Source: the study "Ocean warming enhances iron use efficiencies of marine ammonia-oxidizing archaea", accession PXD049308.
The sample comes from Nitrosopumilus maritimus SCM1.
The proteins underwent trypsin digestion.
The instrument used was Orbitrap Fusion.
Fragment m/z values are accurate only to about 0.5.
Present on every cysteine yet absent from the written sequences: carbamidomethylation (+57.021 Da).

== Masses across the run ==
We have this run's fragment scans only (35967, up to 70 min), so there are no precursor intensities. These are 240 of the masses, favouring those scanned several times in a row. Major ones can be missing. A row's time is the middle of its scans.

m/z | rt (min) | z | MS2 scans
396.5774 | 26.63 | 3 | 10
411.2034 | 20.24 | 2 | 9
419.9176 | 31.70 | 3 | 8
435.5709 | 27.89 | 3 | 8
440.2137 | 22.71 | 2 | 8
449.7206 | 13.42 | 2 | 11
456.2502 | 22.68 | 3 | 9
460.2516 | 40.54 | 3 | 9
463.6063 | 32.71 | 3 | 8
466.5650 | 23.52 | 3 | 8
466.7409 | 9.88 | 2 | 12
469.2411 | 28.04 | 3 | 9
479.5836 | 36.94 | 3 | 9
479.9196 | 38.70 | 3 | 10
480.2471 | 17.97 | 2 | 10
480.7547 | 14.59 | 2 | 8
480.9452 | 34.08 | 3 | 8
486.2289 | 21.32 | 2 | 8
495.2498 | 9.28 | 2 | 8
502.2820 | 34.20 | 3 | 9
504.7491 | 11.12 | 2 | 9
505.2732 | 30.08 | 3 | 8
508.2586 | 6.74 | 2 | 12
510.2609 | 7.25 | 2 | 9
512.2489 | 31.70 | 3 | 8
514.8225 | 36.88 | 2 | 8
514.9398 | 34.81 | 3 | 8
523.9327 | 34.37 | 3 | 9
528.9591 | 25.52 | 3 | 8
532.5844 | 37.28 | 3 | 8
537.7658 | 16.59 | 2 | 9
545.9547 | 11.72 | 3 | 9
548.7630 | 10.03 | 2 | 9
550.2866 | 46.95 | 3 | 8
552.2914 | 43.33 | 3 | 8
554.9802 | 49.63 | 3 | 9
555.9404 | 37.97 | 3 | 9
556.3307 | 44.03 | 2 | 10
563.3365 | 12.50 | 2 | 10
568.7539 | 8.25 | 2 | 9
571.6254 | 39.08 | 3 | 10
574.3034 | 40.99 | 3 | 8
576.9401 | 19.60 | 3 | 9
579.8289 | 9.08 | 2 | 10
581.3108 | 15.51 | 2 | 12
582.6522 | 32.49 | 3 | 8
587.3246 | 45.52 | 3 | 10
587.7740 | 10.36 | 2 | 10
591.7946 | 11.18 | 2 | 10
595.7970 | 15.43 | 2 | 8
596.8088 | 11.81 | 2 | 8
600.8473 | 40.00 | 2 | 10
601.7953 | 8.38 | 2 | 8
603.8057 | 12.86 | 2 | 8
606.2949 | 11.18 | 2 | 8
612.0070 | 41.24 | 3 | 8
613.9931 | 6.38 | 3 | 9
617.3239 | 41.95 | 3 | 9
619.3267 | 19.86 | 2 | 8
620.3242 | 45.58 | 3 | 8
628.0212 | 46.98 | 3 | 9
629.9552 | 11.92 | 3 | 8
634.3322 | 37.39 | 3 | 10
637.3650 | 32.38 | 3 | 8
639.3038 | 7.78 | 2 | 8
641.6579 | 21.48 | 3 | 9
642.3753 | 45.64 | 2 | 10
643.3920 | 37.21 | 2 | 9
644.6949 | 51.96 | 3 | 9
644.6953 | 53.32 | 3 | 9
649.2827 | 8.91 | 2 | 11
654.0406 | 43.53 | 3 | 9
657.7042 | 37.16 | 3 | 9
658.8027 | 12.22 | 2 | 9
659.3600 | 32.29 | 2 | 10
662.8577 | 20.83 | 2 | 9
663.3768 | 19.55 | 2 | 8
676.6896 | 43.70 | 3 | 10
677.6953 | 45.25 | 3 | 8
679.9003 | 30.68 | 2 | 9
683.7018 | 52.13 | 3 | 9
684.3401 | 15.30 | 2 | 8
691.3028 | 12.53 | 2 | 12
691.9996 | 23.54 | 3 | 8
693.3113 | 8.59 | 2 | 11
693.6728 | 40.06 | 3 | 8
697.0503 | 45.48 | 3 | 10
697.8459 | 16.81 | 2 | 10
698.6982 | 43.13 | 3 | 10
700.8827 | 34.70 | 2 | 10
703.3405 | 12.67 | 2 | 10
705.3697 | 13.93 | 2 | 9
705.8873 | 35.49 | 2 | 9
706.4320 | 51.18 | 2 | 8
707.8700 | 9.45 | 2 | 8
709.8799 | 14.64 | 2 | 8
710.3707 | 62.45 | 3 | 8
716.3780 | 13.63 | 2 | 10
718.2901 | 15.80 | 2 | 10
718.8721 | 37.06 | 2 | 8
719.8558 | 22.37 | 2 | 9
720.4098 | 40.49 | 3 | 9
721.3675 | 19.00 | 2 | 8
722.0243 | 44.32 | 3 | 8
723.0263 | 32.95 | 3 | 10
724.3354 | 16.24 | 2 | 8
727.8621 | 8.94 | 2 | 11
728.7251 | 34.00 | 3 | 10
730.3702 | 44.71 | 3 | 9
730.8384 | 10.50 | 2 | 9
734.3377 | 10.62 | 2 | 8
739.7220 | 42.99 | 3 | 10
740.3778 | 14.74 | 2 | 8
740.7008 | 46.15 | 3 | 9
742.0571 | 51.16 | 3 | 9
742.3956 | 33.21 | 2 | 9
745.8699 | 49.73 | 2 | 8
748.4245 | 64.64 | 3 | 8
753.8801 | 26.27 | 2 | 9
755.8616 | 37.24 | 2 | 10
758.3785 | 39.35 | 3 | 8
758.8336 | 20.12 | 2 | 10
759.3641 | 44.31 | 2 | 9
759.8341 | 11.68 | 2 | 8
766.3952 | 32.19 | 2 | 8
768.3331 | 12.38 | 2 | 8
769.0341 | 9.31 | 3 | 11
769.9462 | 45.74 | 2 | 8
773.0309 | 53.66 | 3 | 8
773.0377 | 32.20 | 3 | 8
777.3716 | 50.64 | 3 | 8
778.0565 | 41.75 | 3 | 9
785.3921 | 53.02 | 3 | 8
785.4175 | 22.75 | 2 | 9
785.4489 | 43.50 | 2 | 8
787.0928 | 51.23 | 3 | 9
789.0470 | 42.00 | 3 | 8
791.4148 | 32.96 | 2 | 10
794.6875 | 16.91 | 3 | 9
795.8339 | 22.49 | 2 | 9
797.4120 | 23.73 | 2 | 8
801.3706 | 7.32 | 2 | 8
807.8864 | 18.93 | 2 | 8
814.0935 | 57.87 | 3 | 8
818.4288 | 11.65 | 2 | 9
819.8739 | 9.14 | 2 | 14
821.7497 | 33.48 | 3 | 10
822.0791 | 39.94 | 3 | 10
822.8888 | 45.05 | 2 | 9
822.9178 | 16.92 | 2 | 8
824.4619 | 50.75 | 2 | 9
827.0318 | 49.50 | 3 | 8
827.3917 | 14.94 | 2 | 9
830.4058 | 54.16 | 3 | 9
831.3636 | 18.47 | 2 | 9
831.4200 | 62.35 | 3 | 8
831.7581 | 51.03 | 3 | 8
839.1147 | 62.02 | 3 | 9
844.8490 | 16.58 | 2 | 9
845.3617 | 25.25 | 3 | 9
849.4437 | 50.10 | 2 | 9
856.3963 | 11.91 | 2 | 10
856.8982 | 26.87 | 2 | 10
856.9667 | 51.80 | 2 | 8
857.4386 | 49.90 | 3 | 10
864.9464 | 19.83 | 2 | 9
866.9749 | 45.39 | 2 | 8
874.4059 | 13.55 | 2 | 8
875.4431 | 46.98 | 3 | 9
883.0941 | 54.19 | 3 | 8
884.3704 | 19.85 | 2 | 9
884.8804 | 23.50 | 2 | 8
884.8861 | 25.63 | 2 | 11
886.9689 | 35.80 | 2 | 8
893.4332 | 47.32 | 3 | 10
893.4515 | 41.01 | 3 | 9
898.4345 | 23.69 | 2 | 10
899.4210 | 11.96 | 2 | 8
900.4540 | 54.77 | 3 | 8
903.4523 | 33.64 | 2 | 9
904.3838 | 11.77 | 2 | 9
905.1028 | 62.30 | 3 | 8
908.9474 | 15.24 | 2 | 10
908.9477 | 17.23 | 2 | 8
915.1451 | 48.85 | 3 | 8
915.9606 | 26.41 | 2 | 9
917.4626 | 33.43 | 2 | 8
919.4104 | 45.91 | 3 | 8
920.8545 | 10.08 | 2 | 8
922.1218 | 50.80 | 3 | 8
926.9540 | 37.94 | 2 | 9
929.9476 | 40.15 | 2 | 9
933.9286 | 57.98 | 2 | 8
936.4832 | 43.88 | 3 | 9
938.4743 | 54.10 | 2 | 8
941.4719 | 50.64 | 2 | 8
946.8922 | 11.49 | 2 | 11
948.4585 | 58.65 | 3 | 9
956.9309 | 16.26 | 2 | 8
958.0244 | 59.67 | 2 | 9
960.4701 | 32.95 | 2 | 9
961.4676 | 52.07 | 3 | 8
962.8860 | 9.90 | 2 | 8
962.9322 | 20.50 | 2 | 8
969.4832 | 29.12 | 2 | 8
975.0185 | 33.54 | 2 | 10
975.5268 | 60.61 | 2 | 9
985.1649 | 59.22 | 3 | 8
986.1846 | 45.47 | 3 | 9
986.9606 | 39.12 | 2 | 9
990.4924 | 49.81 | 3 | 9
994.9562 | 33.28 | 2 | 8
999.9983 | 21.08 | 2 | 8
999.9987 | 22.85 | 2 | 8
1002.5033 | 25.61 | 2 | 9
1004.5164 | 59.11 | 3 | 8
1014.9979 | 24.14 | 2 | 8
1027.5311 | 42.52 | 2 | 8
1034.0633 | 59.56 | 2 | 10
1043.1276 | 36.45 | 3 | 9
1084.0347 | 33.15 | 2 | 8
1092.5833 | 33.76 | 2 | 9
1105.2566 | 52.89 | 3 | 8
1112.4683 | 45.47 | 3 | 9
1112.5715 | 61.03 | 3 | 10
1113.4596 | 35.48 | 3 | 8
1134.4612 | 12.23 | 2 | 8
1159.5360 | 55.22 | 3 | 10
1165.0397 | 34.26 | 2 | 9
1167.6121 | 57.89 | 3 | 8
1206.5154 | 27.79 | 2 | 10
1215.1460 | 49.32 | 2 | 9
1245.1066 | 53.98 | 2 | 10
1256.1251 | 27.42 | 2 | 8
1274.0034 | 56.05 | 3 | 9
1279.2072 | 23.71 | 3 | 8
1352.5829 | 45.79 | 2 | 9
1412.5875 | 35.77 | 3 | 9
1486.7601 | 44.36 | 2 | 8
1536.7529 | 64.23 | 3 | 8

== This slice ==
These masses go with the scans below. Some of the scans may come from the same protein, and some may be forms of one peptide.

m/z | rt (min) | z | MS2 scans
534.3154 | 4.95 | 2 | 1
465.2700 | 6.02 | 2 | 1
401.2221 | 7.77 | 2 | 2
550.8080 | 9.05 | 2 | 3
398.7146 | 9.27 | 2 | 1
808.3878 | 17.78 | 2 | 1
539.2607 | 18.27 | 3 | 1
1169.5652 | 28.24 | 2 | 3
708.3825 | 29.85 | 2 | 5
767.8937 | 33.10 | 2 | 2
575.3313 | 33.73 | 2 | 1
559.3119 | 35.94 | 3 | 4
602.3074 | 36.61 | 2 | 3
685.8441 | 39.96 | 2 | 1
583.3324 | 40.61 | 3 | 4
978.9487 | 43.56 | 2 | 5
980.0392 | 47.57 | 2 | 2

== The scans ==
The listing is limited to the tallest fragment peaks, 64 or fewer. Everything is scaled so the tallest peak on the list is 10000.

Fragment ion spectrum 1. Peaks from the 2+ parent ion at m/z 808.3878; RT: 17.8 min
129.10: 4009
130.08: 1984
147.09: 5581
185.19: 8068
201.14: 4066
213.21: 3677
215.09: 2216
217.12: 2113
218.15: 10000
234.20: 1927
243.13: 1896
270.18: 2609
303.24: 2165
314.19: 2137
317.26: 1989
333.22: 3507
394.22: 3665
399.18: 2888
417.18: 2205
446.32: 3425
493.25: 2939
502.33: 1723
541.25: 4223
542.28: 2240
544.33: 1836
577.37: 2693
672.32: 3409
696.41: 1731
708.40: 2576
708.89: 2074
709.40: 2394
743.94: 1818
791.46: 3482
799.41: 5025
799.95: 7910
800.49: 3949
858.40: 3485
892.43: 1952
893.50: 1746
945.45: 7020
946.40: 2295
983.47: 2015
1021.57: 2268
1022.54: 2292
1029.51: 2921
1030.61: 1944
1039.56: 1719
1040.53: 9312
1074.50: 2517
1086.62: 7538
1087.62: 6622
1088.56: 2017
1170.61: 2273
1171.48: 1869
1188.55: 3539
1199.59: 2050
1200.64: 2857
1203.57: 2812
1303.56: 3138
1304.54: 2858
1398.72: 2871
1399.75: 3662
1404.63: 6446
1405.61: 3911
Proposed sequence: EASELGHDTVMLDAK - high
What each peak is: 129.10 y1-H2O | 147.09 y1 | 201.14 b2 | 218.15 y2 | 270.18 b3-H2O | 333.22 y3 | 399.18 b4-H2O | 417.18 b4 | 446.32 y4 | 502.33 a5 | 577.37 y5 | 696.41 a7 | 708.40 y13^2 | 743.94 y14^2 | 799.41 parent-H2O^2 | 892.43 y8 | 1021.57 b10-H2O | 1029.51 y9 | 1030.61 y9 isotope | 1039.56 b10 | 1086.62 y10 | 1170.61 b11 | 1171.48 b11 isotope | 1199.59 y11 | 1398.72 b13 or y13-NH3

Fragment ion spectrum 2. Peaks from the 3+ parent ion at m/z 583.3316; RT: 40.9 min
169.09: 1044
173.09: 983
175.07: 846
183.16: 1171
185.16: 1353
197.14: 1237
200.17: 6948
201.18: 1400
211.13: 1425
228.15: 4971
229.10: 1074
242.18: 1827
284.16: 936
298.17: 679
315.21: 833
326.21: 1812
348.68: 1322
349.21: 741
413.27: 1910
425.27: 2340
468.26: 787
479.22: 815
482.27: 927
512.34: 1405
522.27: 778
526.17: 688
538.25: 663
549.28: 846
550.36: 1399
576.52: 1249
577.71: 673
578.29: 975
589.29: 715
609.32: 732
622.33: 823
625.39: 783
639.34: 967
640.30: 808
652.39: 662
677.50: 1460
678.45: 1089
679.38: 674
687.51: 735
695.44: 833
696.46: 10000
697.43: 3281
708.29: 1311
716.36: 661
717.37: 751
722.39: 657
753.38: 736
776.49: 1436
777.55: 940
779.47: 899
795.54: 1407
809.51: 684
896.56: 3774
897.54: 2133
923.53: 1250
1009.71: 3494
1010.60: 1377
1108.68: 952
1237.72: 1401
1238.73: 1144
Proposed sequence: NLSPVEVITVPMHLAK - high
What each peak is: 200.17 a2 or y2-H2O | 211.13 b2-NH3 | 228.15 b2 | 298.17 b3-NH3 | 315.21 b3 | 622.33 b6-H2O | 696.46 y6 | 697.43 y6 isotope | 717.37 y13^2 | 722.39 b7-NH3 | 795.54 y7 | 896.56 y8 | 897.54 y8 isotope | 1009.71 y9 | 1010.60 y9 isotope | 1108.68 y10 | 1237.72 y11 | 1238.73 y11 isotope

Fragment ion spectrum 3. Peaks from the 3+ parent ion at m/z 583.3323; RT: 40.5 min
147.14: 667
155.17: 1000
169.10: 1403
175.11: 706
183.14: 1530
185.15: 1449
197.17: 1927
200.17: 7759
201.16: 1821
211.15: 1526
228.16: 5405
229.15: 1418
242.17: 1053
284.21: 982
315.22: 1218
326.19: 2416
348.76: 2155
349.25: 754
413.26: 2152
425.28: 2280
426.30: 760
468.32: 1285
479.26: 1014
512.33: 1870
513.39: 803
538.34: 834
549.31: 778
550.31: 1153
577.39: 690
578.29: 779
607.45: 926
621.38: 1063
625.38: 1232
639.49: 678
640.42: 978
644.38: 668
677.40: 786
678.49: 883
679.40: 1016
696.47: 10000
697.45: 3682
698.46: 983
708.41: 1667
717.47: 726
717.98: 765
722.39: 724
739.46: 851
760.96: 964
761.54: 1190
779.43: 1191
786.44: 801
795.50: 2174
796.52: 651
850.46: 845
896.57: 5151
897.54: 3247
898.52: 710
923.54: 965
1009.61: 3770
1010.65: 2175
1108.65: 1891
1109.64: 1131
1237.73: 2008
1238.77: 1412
The same precursor as scan 2 and at about the same time. Shared peaks include that scan's b3, y6, y7, y8, y9, y10, y11 and y13^2.
Proposed sequence: NLSPVEVITVPMHLAK - high
What each peak is: 147.14 y1 | 200.17 a2 or y2-H2O | 211.15 b2-NH3 | 228.16 b2 | 315.22 b3 | 348.76 y6^2 | 468.32 y4 | 577.39 parent-H2O^3 | 640.42 b6 | 678.49 y6-H2O | 679.40 y6-NH3 | 696.47 y6 | 697.45 y6 isotope | 708.41 y13-H2O^2 | 717.47 y13^2 | 722.39 b7-NH3 | 739.46 b7 | 760.96 y14^2 | 795.50 y7 | 796.52 y7 isotope | 896.57 y8 | 897.54 y8 isotope | 1009.61 y9 | 1010.65 y9 isotope | 1108.65 y10 | 1109.64 y10 isotope | 1237.73 y11 | 1238.77 y11 isotope

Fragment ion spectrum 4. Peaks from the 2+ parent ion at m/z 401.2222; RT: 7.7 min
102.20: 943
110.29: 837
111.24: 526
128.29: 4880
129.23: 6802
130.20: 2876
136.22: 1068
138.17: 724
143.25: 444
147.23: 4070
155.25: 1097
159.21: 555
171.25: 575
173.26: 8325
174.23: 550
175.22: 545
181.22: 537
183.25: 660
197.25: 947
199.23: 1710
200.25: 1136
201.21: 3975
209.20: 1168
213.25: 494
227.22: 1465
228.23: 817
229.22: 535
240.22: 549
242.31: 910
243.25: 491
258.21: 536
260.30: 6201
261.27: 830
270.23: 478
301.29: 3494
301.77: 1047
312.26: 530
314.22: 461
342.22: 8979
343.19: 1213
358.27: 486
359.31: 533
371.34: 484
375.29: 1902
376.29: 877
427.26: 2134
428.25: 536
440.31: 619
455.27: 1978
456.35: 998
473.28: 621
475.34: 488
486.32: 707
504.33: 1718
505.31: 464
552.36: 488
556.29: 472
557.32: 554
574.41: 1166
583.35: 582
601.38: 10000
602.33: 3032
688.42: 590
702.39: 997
Proposed sequence: VTPEDLK - high
What each peak is: 129.23 y1-H2O | 147.23 y1 | 173.26 a2 | 183.25 b2-H2O | 201.21 b2 | 242.31 y2-H2O | 260.30 y2 | 270.23 a3 | 301.29 y5^2 | 358.27 y3-NH3 | 375.29 y3 | 427.26 b4 | 428.25 b4 isotope | 486.32 y4-H2O | 504.33 y4 | 505.31 y4 isotope | 583.35 y5-H2O | 601.38 y5 | 602.33 y5 isotope | 702.39 y6

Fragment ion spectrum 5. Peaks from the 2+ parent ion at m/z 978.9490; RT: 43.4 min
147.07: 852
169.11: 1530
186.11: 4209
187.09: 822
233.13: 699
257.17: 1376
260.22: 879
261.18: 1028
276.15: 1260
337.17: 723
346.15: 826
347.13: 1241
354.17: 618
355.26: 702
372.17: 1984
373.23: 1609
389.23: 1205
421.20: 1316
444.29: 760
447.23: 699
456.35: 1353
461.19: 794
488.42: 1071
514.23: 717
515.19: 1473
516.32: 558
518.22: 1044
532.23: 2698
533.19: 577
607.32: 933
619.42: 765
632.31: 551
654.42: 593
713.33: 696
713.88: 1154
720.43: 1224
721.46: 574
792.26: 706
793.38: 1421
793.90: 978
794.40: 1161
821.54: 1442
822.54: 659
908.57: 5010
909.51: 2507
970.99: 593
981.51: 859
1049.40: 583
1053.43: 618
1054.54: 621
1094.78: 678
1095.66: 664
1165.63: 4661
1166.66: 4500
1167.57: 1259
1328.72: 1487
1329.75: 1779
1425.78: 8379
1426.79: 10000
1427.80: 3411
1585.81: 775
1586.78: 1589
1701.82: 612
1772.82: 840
Proposed sequence: GQADCPYWASTTMDLLK - high
What each peak is: 147.07 y1 | 169.11 b2-NH3 | 186.11 b2 | 257.17 b3 | 260.22 y2 | 354.17 b4-H2O | 372.17 b4 | 488.42 y4 | 514.23 b5-H2O | 515.19 b5-NH3 | 516.32 b5-NH3 isotope | 532.23 b5 | 533.19 b5 isotope | 619.42 y5 | 713.33 y12^2 | 720.43 y6 | 721.46 y6 isotope | 792.26 b7 | 793.38 y13^2 | 821.54 y7 | 822.54 y7 isotope | 908.57 y8 | 909.51 y8 isotope | 1049.40 b9 | 1165.63 y10 | 1328.72 y11 | 1425.78 y12 | 1585.81 y13

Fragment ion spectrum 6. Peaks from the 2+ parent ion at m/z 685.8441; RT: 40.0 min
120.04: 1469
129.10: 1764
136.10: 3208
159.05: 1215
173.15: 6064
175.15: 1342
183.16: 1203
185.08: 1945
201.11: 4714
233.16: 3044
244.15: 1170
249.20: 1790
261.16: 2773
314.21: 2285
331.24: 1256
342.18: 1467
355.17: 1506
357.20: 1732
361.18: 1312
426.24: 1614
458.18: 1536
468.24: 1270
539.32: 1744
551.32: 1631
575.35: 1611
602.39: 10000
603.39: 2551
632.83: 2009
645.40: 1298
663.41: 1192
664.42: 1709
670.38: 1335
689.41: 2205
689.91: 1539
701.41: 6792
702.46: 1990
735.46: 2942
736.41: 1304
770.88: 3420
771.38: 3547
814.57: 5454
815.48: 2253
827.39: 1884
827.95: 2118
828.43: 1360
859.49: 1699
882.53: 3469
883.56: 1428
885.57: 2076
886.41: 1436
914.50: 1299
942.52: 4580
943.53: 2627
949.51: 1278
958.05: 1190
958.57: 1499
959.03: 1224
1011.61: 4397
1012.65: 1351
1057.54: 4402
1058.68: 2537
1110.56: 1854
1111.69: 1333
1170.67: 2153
Proposed sequence: EMVEFALNYVR - high
What each peak is: 120.04 imm(F) | 136.10 imm(Y) | 175.15 y1 | 233.16 a2 | 261.16 b2 | 342.18 b3-H2O | 551.32 y4 | 664.42 y5 | 689.41 b6-H2O | 735.46 y6 | 736.41 y6 isotope | 882.53 y7 | 883.56 y7 isotope | 1011.61 y8 | 1012.65 y8 isotope | 1110.56 y9 | 1111.69 y9 isotope

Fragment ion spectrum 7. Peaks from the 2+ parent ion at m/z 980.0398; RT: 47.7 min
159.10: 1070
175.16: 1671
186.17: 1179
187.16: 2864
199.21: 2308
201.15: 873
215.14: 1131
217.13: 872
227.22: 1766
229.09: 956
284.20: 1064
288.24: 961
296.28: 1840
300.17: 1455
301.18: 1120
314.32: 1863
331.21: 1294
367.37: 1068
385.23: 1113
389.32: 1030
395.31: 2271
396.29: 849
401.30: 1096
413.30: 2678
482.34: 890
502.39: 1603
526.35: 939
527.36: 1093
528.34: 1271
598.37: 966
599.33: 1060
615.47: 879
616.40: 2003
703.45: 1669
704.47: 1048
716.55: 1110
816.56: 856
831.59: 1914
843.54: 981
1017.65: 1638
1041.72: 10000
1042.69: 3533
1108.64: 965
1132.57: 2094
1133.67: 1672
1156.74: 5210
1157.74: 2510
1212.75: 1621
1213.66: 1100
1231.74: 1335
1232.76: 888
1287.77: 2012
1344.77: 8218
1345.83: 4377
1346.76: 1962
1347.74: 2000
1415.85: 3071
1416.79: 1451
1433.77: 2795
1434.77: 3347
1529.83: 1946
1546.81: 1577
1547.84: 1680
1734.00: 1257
Proposed sequence: IISVLSDVDSNISNLELK - high
What each peak is: 199.21 a2 | 227.22 b2 | 296.28 b3-H2O | 314.32 b3 | 385.23 a4 | 389.32 y3 | 395.31 b4-H2O | 396.29 b4-H2O isotope | 413.30 b4 | 502.39 y4 | 526.35 b5 | 598.37 y5-H2O | 599.33 y5-NH3 | 616.40 y5 | 703.45 y6 | 816.56 y7 | 1017.65 y9 | 1132.57 y10 | 1133.67 y10 isotope | 1231.74 y11 | 1232.76 y11 isotope | 1346.76 y12 | 1347.74 y12 isotope | 1433.77 y13 | 1529.83 y14-NH3 | 1546.81 y14 | 1547.84 y14 isotope

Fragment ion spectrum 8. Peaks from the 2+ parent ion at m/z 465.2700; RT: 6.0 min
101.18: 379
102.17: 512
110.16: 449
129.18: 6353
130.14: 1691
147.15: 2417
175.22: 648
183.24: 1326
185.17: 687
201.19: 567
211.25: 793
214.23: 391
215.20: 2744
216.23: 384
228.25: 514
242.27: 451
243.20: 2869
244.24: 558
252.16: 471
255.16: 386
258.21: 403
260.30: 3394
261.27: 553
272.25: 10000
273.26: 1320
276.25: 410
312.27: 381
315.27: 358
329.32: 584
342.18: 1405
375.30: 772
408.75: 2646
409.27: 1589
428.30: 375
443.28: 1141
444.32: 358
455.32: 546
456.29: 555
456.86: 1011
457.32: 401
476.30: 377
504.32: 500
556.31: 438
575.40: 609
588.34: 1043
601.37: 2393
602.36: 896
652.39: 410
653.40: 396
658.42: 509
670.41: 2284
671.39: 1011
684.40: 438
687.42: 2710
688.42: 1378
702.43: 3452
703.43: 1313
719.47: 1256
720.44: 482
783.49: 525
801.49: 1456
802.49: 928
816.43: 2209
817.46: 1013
Compared with scan 4, the neutral mass is about 128.10 Da heavier. Recurring here: that scan's y1, y2, y3, y4, y5 and y6. Moved by the same mass: scan 4's b2 to 329.32 (b3 here).
Proposed sequence: KVTPEDLK - high
What each peak is: 101.18 a1 | 129.18 y1-H2O | 147.15 y1 | 211.25 b2-NH3 | 228.25 b2 | 242.27 y2-H2O | 243.20 y2-NH3 | 260.30 y2 | 312.27 b3-NH3 | 329.32 b3 | 375.30 y3 | 409.27 b4-NH3 | 456.29 parent-H2O^2 | 504.32 y4 | 601.37 y5 | 602.36 y5 isotope | 652.39 b6-H2O | 670.41 b6 | 671.39 b6 isotope | 684.40 y6-H2O | 702.43 y6 | 703.43 y6 isotope | 801.49 y7 | 802.49 y7 isotope

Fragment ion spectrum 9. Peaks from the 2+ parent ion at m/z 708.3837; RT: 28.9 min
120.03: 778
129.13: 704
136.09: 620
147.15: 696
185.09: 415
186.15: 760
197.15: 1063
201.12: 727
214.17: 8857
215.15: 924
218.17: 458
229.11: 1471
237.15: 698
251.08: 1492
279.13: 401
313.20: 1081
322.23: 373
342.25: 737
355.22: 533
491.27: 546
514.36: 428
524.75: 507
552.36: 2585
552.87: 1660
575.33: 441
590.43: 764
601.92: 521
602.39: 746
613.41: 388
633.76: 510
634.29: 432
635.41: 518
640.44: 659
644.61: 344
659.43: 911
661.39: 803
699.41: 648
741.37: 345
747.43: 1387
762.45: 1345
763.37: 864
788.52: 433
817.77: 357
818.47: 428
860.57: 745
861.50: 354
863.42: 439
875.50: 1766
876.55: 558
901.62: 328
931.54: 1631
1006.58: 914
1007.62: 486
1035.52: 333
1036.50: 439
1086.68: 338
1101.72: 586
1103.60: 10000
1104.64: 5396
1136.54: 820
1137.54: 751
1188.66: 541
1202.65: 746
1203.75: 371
Proposed sequence: VNVPMLTAVQSEK - high
What each peak is: 129.13 y1-H2O | 147.15 y1 | 186.15 a2 | 197.15 b2-NH3 | 214.17 b2 | 313.20 b3 | 491.27 y4 | 552.36 y10^2 | 590.43 y5 | 601.92 y11^2 | 661.39 y6 | 699.41 parent-H2O^2 | 762.45 y7 | 763.37 y7 isotope | 875.50 y8 | 876.55 y8 isotope | 1006.58 y9 | 1007.62 y9 isotope | 1035.52 b10-H2O | 1036.50 b10-NH3 | 1086.68 y10-NH3 | 1103.60 y10 | 1104.64 y10 isotope | 1202.65 y11 | 1203.75 y11 isotope

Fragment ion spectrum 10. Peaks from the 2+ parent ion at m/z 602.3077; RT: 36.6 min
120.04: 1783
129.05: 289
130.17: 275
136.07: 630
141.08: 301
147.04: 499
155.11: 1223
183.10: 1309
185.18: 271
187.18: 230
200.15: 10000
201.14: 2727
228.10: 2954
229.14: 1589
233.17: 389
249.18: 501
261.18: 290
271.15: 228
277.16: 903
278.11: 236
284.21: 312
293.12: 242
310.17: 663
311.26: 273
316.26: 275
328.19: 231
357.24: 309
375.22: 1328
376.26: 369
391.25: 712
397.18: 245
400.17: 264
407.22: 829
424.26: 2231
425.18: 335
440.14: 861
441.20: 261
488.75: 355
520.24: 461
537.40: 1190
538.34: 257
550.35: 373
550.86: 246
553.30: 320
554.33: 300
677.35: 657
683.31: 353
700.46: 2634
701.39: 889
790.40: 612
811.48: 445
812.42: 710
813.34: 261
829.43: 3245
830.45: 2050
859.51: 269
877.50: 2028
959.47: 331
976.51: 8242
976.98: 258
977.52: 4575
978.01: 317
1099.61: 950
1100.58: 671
Proposed sequence: NLFEYINYK - high
What each peak is: 120.04 imm(F) | 129.05 y1-H2O | 136.07 imm(Y) | 147.04 y1 | 200.15 a2 | 228.10 b2 | 293.12 y2-NH3 | 310.17 y2 | 357.24 b3-H2O | 375.22 b3 | 376.26 b3 isotope | 407.22 y3-NH3 | 424.26 y3 | 425.18 y3 isotope | 488.75 y7^2 | 520.24 y4-NH3 | 537.40 y4 | 538.34 y4 isotope | 683.31 y5-NH3 | 700.46 y5 | 701.39 y5 isotope | 811.48 y6-H2O | 812.42 y6-NH3 | 813.34 y6-NH3 isotope | 829.43 y6 | 830.45 y6 isotope | 877.50 b7-NH3 | 959.47 y7-NH3 | 976.51 y7

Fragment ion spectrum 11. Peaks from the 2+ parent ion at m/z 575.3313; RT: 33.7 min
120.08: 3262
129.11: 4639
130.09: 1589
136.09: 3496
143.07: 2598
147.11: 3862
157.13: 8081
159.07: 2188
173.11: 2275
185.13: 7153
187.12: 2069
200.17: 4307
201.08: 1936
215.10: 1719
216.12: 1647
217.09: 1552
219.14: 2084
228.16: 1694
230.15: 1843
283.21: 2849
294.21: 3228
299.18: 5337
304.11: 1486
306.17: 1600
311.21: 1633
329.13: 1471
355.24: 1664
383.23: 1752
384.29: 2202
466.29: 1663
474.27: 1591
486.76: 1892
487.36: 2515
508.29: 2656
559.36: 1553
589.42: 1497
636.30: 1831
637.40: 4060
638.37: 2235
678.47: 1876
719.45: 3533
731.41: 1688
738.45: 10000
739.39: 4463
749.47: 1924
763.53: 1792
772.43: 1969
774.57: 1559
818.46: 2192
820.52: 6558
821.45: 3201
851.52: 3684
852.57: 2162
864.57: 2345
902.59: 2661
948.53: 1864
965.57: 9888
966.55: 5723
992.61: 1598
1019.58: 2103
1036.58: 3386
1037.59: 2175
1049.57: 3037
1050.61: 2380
Proposed sequence: LANLTETIFK - high
What each peak is: 120.08 imm(F) | 129.11 y1-H2O | 147.11 y1 | 157.13 a2 | 185.13 b2 | 294.21 y2 | 299.18 b3 | 384.29 a4 | 508.29 y4 | 637.40 y5 | 638.37 y5 isotope | 738.45 y6 | 739.39 y6 isotope | 851.52 y7 | 852.57 y7 isotope | 948.53 y8-NH3 | 965.57 y8 | 966.55 y8 isotope | 1019.58 y9-NH3 | 1036.58 y9 | 1037.59 y9 isotope

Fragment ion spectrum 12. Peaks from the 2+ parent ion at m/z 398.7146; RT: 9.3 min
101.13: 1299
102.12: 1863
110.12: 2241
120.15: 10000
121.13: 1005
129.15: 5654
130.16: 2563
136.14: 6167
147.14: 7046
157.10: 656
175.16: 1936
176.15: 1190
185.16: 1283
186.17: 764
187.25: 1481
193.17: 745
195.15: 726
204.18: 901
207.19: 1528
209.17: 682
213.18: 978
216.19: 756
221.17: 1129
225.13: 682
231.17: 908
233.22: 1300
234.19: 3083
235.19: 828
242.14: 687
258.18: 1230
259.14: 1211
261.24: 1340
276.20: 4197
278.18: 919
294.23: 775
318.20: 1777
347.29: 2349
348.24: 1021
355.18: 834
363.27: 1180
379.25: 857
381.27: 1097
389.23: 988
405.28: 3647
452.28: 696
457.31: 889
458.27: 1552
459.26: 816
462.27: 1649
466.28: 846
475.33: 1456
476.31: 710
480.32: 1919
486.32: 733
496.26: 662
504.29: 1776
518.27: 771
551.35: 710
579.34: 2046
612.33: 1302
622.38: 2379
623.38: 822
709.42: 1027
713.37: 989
Proposed sequence: SSFQISK - high
What each peak is: 120.15 imm(F) | 129.15 y1-H2O | 147.14 y1 or a2 | 157.10 b2-H2O | 175.16 b2 | 216.19 y2-H2O | 234.19 y2 | 294.23 a3 | 347.29 y3 | 457.31 y4-H2O | 458.27 y4-NH3 | 475.33 y4 | 622.38 y5 | 623.38 y5 isotope | 709.42 y6

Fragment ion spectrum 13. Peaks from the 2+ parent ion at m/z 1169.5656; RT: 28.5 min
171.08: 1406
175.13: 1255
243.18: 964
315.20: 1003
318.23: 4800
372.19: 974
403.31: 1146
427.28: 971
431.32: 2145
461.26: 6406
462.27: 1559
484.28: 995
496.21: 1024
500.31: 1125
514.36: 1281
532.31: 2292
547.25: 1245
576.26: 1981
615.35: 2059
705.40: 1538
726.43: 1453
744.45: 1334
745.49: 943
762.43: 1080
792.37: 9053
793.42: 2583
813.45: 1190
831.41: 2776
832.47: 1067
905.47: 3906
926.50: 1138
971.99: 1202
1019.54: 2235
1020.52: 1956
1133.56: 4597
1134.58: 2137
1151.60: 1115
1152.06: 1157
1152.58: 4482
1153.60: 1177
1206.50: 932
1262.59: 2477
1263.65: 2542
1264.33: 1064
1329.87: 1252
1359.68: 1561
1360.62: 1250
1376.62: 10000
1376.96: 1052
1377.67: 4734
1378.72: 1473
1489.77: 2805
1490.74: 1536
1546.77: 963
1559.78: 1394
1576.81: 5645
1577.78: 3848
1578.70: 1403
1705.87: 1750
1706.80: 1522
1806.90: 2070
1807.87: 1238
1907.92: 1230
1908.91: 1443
Proposed sequence: AVFLTTESINENNISEDGQTR - high
What each peak is: 171.08 b2 | 175.13 y1 | 318.23 b3 | 403.31 a4 | 431.32 b4 | 461.26 y4 | 462.27 y4 isotope | 514.36 b5-H2O | 532.31 b5 | 576.26 y5 | 615.35 b6-H2O | 705.40 y6 | 744.45 b7-H2O | 762.43 b7 | 792.37 y7 | 793.42 y7 isotope | 831.41 b8-H2O | 832.47 b8-H2O isotope | 905.47 y8 | 1019.54 y9 | 1133.56 y10 | 1134.58 y10 isotope | 1262.59 y11 | 1359.68 y12-NH3 | 1360.62 y12-NH3 isotope | 1376.62 y12 | 1489.77 y13 | 1490.74 y13 isotope | 1546.77 b14 | 1559.78 y14-NH3 | 1576.81 y14 | 1577.78 y14 isotope | 1705.87 y15 | 1706.80 y15 isotope | 1806.90 y16 | 1807.87 y16 isotope | 1907.92 y17 | 1908.91 y17 isotope

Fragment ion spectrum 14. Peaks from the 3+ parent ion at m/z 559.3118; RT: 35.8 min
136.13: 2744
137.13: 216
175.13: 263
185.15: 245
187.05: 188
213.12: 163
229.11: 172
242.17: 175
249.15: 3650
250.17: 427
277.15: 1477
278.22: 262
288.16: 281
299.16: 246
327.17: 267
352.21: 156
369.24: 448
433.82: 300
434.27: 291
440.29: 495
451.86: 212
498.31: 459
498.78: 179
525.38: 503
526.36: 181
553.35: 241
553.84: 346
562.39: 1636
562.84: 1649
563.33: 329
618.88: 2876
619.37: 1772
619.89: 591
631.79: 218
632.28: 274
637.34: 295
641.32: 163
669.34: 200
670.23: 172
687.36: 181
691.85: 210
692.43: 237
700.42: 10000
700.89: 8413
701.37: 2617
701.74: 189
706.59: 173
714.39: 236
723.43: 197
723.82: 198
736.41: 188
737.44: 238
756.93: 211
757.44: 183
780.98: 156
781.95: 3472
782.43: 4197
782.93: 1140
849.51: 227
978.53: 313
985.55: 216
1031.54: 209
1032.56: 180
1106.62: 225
Proposed sequence: IYYLQELVERPPR - high
What each peak is: 136.13 imm(Y) | 175.13 y1 | 185.15 y3^2 | 249.15 a2 | 277.15 b2 | 369.24 y3 | 433.82 y7^2 | 440.29 b3 | 498.31 y8^2 | 525.38 y4 | 526.36 y4 isotope | 562.39 y9^2 | 618.88 y10^2 | 637.34 y5-NH3 | 700.42 y11^2 | 781.95 y12^2 | 849.51 y7-NH3 | 978.53 y8-NH3 | 1106.62 y9-NH3

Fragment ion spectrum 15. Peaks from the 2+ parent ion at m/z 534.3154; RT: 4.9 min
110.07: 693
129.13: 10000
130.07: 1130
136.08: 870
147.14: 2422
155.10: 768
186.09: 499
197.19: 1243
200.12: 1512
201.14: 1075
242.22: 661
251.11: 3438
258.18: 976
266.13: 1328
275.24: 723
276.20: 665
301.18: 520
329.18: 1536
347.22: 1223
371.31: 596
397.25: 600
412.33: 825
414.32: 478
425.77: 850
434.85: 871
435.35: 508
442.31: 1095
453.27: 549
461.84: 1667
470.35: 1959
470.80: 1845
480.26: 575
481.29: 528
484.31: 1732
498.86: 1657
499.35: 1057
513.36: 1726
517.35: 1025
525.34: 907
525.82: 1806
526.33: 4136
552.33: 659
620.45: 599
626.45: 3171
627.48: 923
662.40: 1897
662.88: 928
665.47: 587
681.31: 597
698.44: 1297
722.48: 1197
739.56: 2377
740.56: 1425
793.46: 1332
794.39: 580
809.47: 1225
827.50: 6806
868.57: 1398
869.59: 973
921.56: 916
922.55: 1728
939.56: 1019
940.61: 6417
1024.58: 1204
Proposed sequence: QKDVLLSHK - medium; KAGAEIITHK - very low
What each peak is (best match): 110.07 imm(H) | 129.13 y1-H2O | 147.14 y1 | 266.13 y2-H2O | 371.31 y3 | 397.25 y7-H2O^2 | 453.27 b4-H2O | 470.35 y8^2 | 484.31 y4 | 525.34 parent-H2O^2 | 793.46 y7-H2O | 921.56 b8 | 922.55 y8-NH3 | 939.56 y8

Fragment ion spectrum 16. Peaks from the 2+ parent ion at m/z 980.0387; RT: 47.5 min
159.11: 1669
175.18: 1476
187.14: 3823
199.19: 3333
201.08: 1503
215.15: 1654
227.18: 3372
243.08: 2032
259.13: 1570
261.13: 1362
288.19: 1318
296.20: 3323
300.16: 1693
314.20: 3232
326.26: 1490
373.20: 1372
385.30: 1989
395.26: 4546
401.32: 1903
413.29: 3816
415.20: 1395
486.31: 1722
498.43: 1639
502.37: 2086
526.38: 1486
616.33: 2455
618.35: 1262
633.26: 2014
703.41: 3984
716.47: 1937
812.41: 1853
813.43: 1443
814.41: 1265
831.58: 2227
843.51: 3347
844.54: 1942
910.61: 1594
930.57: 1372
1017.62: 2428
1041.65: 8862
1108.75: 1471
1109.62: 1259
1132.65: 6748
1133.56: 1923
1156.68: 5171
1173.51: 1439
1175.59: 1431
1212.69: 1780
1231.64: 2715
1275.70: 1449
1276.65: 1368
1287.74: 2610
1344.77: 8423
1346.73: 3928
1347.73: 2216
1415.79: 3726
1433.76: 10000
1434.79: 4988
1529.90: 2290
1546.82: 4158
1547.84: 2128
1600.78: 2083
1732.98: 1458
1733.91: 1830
The same precursor as scan 7 and at about the same time. Recurring here: scan 7's y5, y6, y9, y10, y11, y12, y13 and y14.
Proposed sequence: IISVLSDVDSNISNLELK - high
What each peak is: 199.19 a2 | 227.18 b2 | 296.20 b3-H2O | 314.20 b3 | 385.30 a4 | 395.26 b4-H2O | 413.29 b4 | 498.43 a5 | 502.37 y4 | 526.38 b5 | 616.33 y5 | 703.41 y6 | 930.57 y8 | 1017.62 y9 | 1132.65 y10 | 1133.56 y10 isotope | 1231.64 y11 | 1346.73 y12 | 1347.73 y12 isotope | 1433.76 y13 | 1434.79 y13 isotope | 1546.82 y14 | 1547.84 y14 isotope | 1732.98 y16 | 1733.91 y16 isotope

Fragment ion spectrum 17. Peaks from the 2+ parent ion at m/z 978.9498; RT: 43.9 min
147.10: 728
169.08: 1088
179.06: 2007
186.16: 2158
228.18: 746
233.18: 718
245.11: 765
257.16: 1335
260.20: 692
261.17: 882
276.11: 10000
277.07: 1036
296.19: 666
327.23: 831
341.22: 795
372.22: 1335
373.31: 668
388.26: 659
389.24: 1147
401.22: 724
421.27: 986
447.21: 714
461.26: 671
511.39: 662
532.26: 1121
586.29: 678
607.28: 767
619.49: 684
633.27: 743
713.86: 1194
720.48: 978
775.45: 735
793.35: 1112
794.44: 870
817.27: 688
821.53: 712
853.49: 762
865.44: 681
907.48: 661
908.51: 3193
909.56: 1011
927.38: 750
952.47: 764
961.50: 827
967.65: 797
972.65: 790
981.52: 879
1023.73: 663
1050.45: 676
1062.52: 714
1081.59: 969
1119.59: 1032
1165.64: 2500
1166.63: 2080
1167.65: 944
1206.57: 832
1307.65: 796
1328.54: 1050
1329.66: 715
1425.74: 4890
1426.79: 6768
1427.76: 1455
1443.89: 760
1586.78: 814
The same precursor as scan 5. Shared peaks include scan 5's y5, y6, y7, y8, y10, y11, y12 and y13^2.
Proposed sequence: GQADCPYWASTTMDLLK - high
What each peak is: 147.10 y1 | 169.08 b2-NH3 | 186.16 b2 | 257.16 b3 | 260.20 y2 | 372.22 b4 | 373.31 y3 | 532.26 b5 | 619.49 y5 | 720.48 y6 | 775.45 b7-NH3 | 793.35 y13^2 | 821.53 y7 | 908.51 y8 | 909.56 y8 isotope | 961.50 y9-H2O | 1165.64 y10 | 1166.63 y10 isotope | 1328.54 y11 | 1329.66 y11 isotope | 1425.74 y12

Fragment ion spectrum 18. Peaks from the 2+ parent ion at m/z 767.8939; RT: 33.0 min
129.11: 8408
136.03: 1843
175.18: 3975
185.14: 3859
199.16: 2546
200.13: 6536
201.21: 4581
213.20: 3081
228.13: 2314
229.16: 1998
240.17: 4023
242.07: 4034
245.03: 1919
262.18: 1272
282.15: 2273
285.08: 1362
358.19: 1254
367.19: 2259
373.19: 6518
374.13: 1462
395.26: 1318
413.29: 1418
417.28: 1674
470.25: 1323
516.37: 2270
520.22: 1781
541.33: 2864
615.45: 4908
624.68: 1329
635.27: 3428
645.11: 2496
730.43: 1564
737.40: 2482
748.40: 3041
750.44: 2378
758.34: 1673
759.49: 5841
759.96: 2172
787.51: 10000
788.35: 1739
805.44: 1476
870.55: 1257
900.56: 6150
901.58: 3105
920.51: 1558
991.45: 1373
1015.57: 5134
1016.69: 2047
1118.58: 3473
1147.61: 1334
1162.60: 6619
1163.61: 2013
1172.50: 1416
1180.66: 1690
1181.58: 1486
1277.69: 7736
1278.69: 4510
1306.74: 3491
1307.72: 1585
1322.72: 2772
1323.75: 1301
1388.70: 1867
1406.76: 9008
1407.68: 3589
Proposed sequence: KEDFDLGDVVLER - high
What each peak is: 175.18 y1 | 240.17 b2-H2O | 373.19 b3 | 374.13 b3 isotope | 417.28 y3 | 516.37 y4 | 520.22 b4 | 615.45 y5 | 635.27 b5 | 730.43 y6 or b6-H2O | 748.40 b6 | 787.51 y7 | 805.44 b7 | 900.56 y8 | 901.58 y8 isotope | 920.51 b8 | 1015.57 y9 | 1016.69 y9 isotope | 1118.58 b10 | 1162.60 y10 | 1163.61 y10 isotope | 1277.69 y11 | 1278.69 y11 isotope | 1388.70 y12-H2O | 1406.76 y12 | 1407.68 y12 isotope

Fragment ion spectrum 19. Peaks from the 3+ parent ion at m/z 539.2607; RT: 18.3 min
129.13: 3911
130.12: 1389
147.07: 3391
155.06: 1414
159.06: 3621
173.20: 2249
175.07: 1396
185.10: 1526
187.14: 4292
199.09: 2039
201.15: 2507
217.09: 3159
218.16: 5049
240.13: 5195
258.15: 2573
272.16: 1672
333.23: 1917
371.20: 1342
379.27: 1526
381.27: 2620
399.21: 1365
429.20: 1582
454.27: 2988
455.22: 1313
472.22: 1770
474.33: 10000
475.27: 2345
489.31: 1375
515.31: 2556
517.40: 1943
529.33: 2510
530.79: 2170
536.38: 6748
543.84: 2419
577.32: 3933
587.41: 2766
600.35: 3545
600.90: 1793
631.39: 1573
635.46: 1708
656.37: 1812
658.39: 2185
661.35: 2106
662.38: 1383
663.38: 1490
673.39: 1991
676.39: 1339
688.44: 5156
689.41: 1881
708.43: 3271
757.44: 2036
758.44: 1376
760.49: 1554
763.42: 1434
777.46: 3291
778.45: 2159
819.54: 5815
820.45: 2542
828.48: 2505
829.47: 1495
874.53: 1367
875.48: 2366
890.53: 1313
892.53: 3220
Same neutral mass as scan 1, in a different charge state and at about the same time. Shared peaks include that scan's b2, y1, y2, y3, y5, y8 and y13^2.
Proposed sequence: EASELGHDTVMLDAK - high
What each peak is: 129.13 y1-H2O | 147.07 y1 | 173.20 a2 | 201.15 b2 | 218.16 y2 | 333.23 y3 | 399.21 b4-H2O | 515.31 y9^2 | 543.84 y10^2 | 577.32 y5 | 587.41 b6 | 600.35 y11^2 | 658.39 y6-H2O | 676.39 y6 | 708.43 y13^2 | 777.46 y7 | 875.48 y8-NH3 | 892.53 y8

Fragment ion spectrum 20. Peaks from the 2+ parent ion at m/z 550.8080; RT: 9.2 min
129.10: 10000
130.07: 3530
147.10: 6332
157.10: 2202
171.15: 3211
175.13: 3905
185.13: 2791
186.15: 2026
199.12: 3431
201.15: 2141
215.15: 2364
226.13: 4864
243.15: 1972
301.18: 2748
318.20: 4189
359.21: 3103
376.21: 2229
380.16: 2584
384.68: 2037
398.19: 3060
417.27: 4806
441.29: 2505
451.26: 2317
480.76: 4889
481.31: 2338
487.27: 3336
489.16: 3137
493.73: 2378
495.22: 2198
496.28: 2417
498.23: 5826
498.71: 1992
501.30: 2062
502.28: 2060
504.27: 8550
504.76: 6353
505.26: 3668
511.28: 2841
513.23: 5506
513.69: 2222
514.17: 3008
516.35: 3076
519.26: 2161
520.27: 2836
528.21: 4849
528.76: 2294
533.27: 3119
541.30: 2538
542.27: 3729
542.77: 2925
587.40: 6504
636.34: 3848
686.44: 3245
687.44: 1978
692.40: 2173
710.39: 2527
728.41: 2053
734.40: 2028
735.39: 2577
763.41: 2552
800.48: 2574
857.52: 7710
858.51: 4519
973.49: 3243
Proposed sequence: GSVGNVAVVGNK - high
What each peak is: 129.10 y1-H2O | 147.10 y1 | 226.13 b3-H2O | 243.15 y2-H2O | 301.18 b4 | 318.20 y3 | 398.19 b5-NH3 | 417.27 y4 | 496.28 b6-H2O | 516.35 y5 | 587.40 y6 | 686.44 y7 | 800.48 y8 | 857.52 y9 | 858.51 y9 isotope

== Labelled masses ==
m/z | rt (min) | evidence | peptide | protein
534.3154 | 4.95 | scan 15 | QKDVLLSHK (uncertain) | Restriction modification system DNA specificity domain (A9A372), if the peptide is right
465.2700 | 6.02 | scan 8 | KVTPEDLK | rpl30
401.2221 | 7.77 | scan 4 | VTPEDLK | rpl30
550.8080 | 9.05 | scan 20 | GSVGNVAVVGNK | Restriction modification system DNA specificity domain (A9A372)
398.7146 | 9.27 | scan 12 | SSFQISK | coaD
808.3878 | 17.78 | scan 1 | EASELGHDTVMLDAK | Lysine biosynthesis enzyme LysX (A9A1K5)
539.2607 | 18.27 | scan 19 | EASELGHDTVMLDAK | Lysine biosynthesis enzyme LysX (A9A1K5)
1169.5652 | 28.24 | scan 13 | AVFLTTESINENNISEDGQTR | NADPH-dependent FMN reductase (A9A2V6)
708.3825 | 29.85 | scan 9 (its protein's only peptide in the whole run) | VNVPMLTAVQSEK | ctaB (rests on one peptide)
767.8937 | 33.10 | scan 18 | KEDFDLGDVVLER | Lysine biosynthesis enzyme LysX (A9A1K5)
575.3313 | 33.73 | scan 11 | LANLTETIFK | coaD
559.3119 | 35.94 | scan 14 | IYYLQELVERPPR | Lysine biosynthesis enzyme LysX (A9A1K5)
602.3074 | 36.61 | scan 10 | NLFEYINYK | NADPH-dependent FMN reductase (A9A2V6)
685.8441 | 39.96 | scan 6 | EMVEFALNYVR | Lysine biosynthesis enzyme LysX (A9A1K5)
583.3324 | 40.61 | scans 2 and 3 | NLSPVEVITVPMHLAK | coaD
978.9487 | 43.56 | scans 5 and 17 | GQADCPYWASTTMDLLK | rpl30
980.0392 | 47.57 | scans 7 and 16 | IISVLSDVDSNISNLELK | Restriction modification system DNA specificity domain (A9A372)

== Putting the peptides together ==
- Scans 1, 6, 14, 18 and 19: 4 peptides of Lysine biosynthesis enzyme LysX (Nmar_1288, A9A1K5). These scans cover residues 21-35, 45-57, 167-179 and 274-284 of its 285 residues.
- Scans 2, 3, 11 and 12: 3 peptides of Phosphopantetheine adenylyltransferase (coaD, A9A4T6). These scans cover residues 59-68, 73-79 and 117-132 of its 158 residues.
- Scans 4, 5, 8 and 17: 3 peptides of Large ribosomal subunit protein uL30 (rpl30, A9A597). These scans cover residues 12-28 and 80-87 of its 155 residues.
- Scans 7, 16 and 20: 2 peptides of Restriction modification system DNA specificity domain (Nmar_0605, A9A372). These scans cover residues 330-341 and 412-429 of its 453 residues. Scan 15 may belong here too.
- Scans 10 and 13: 2 peptides of NADPH-dependent FMN reductase (Nmar_1737, A9A2V6). These scans cover residues 88-96 and 137-157 of its 174 residues.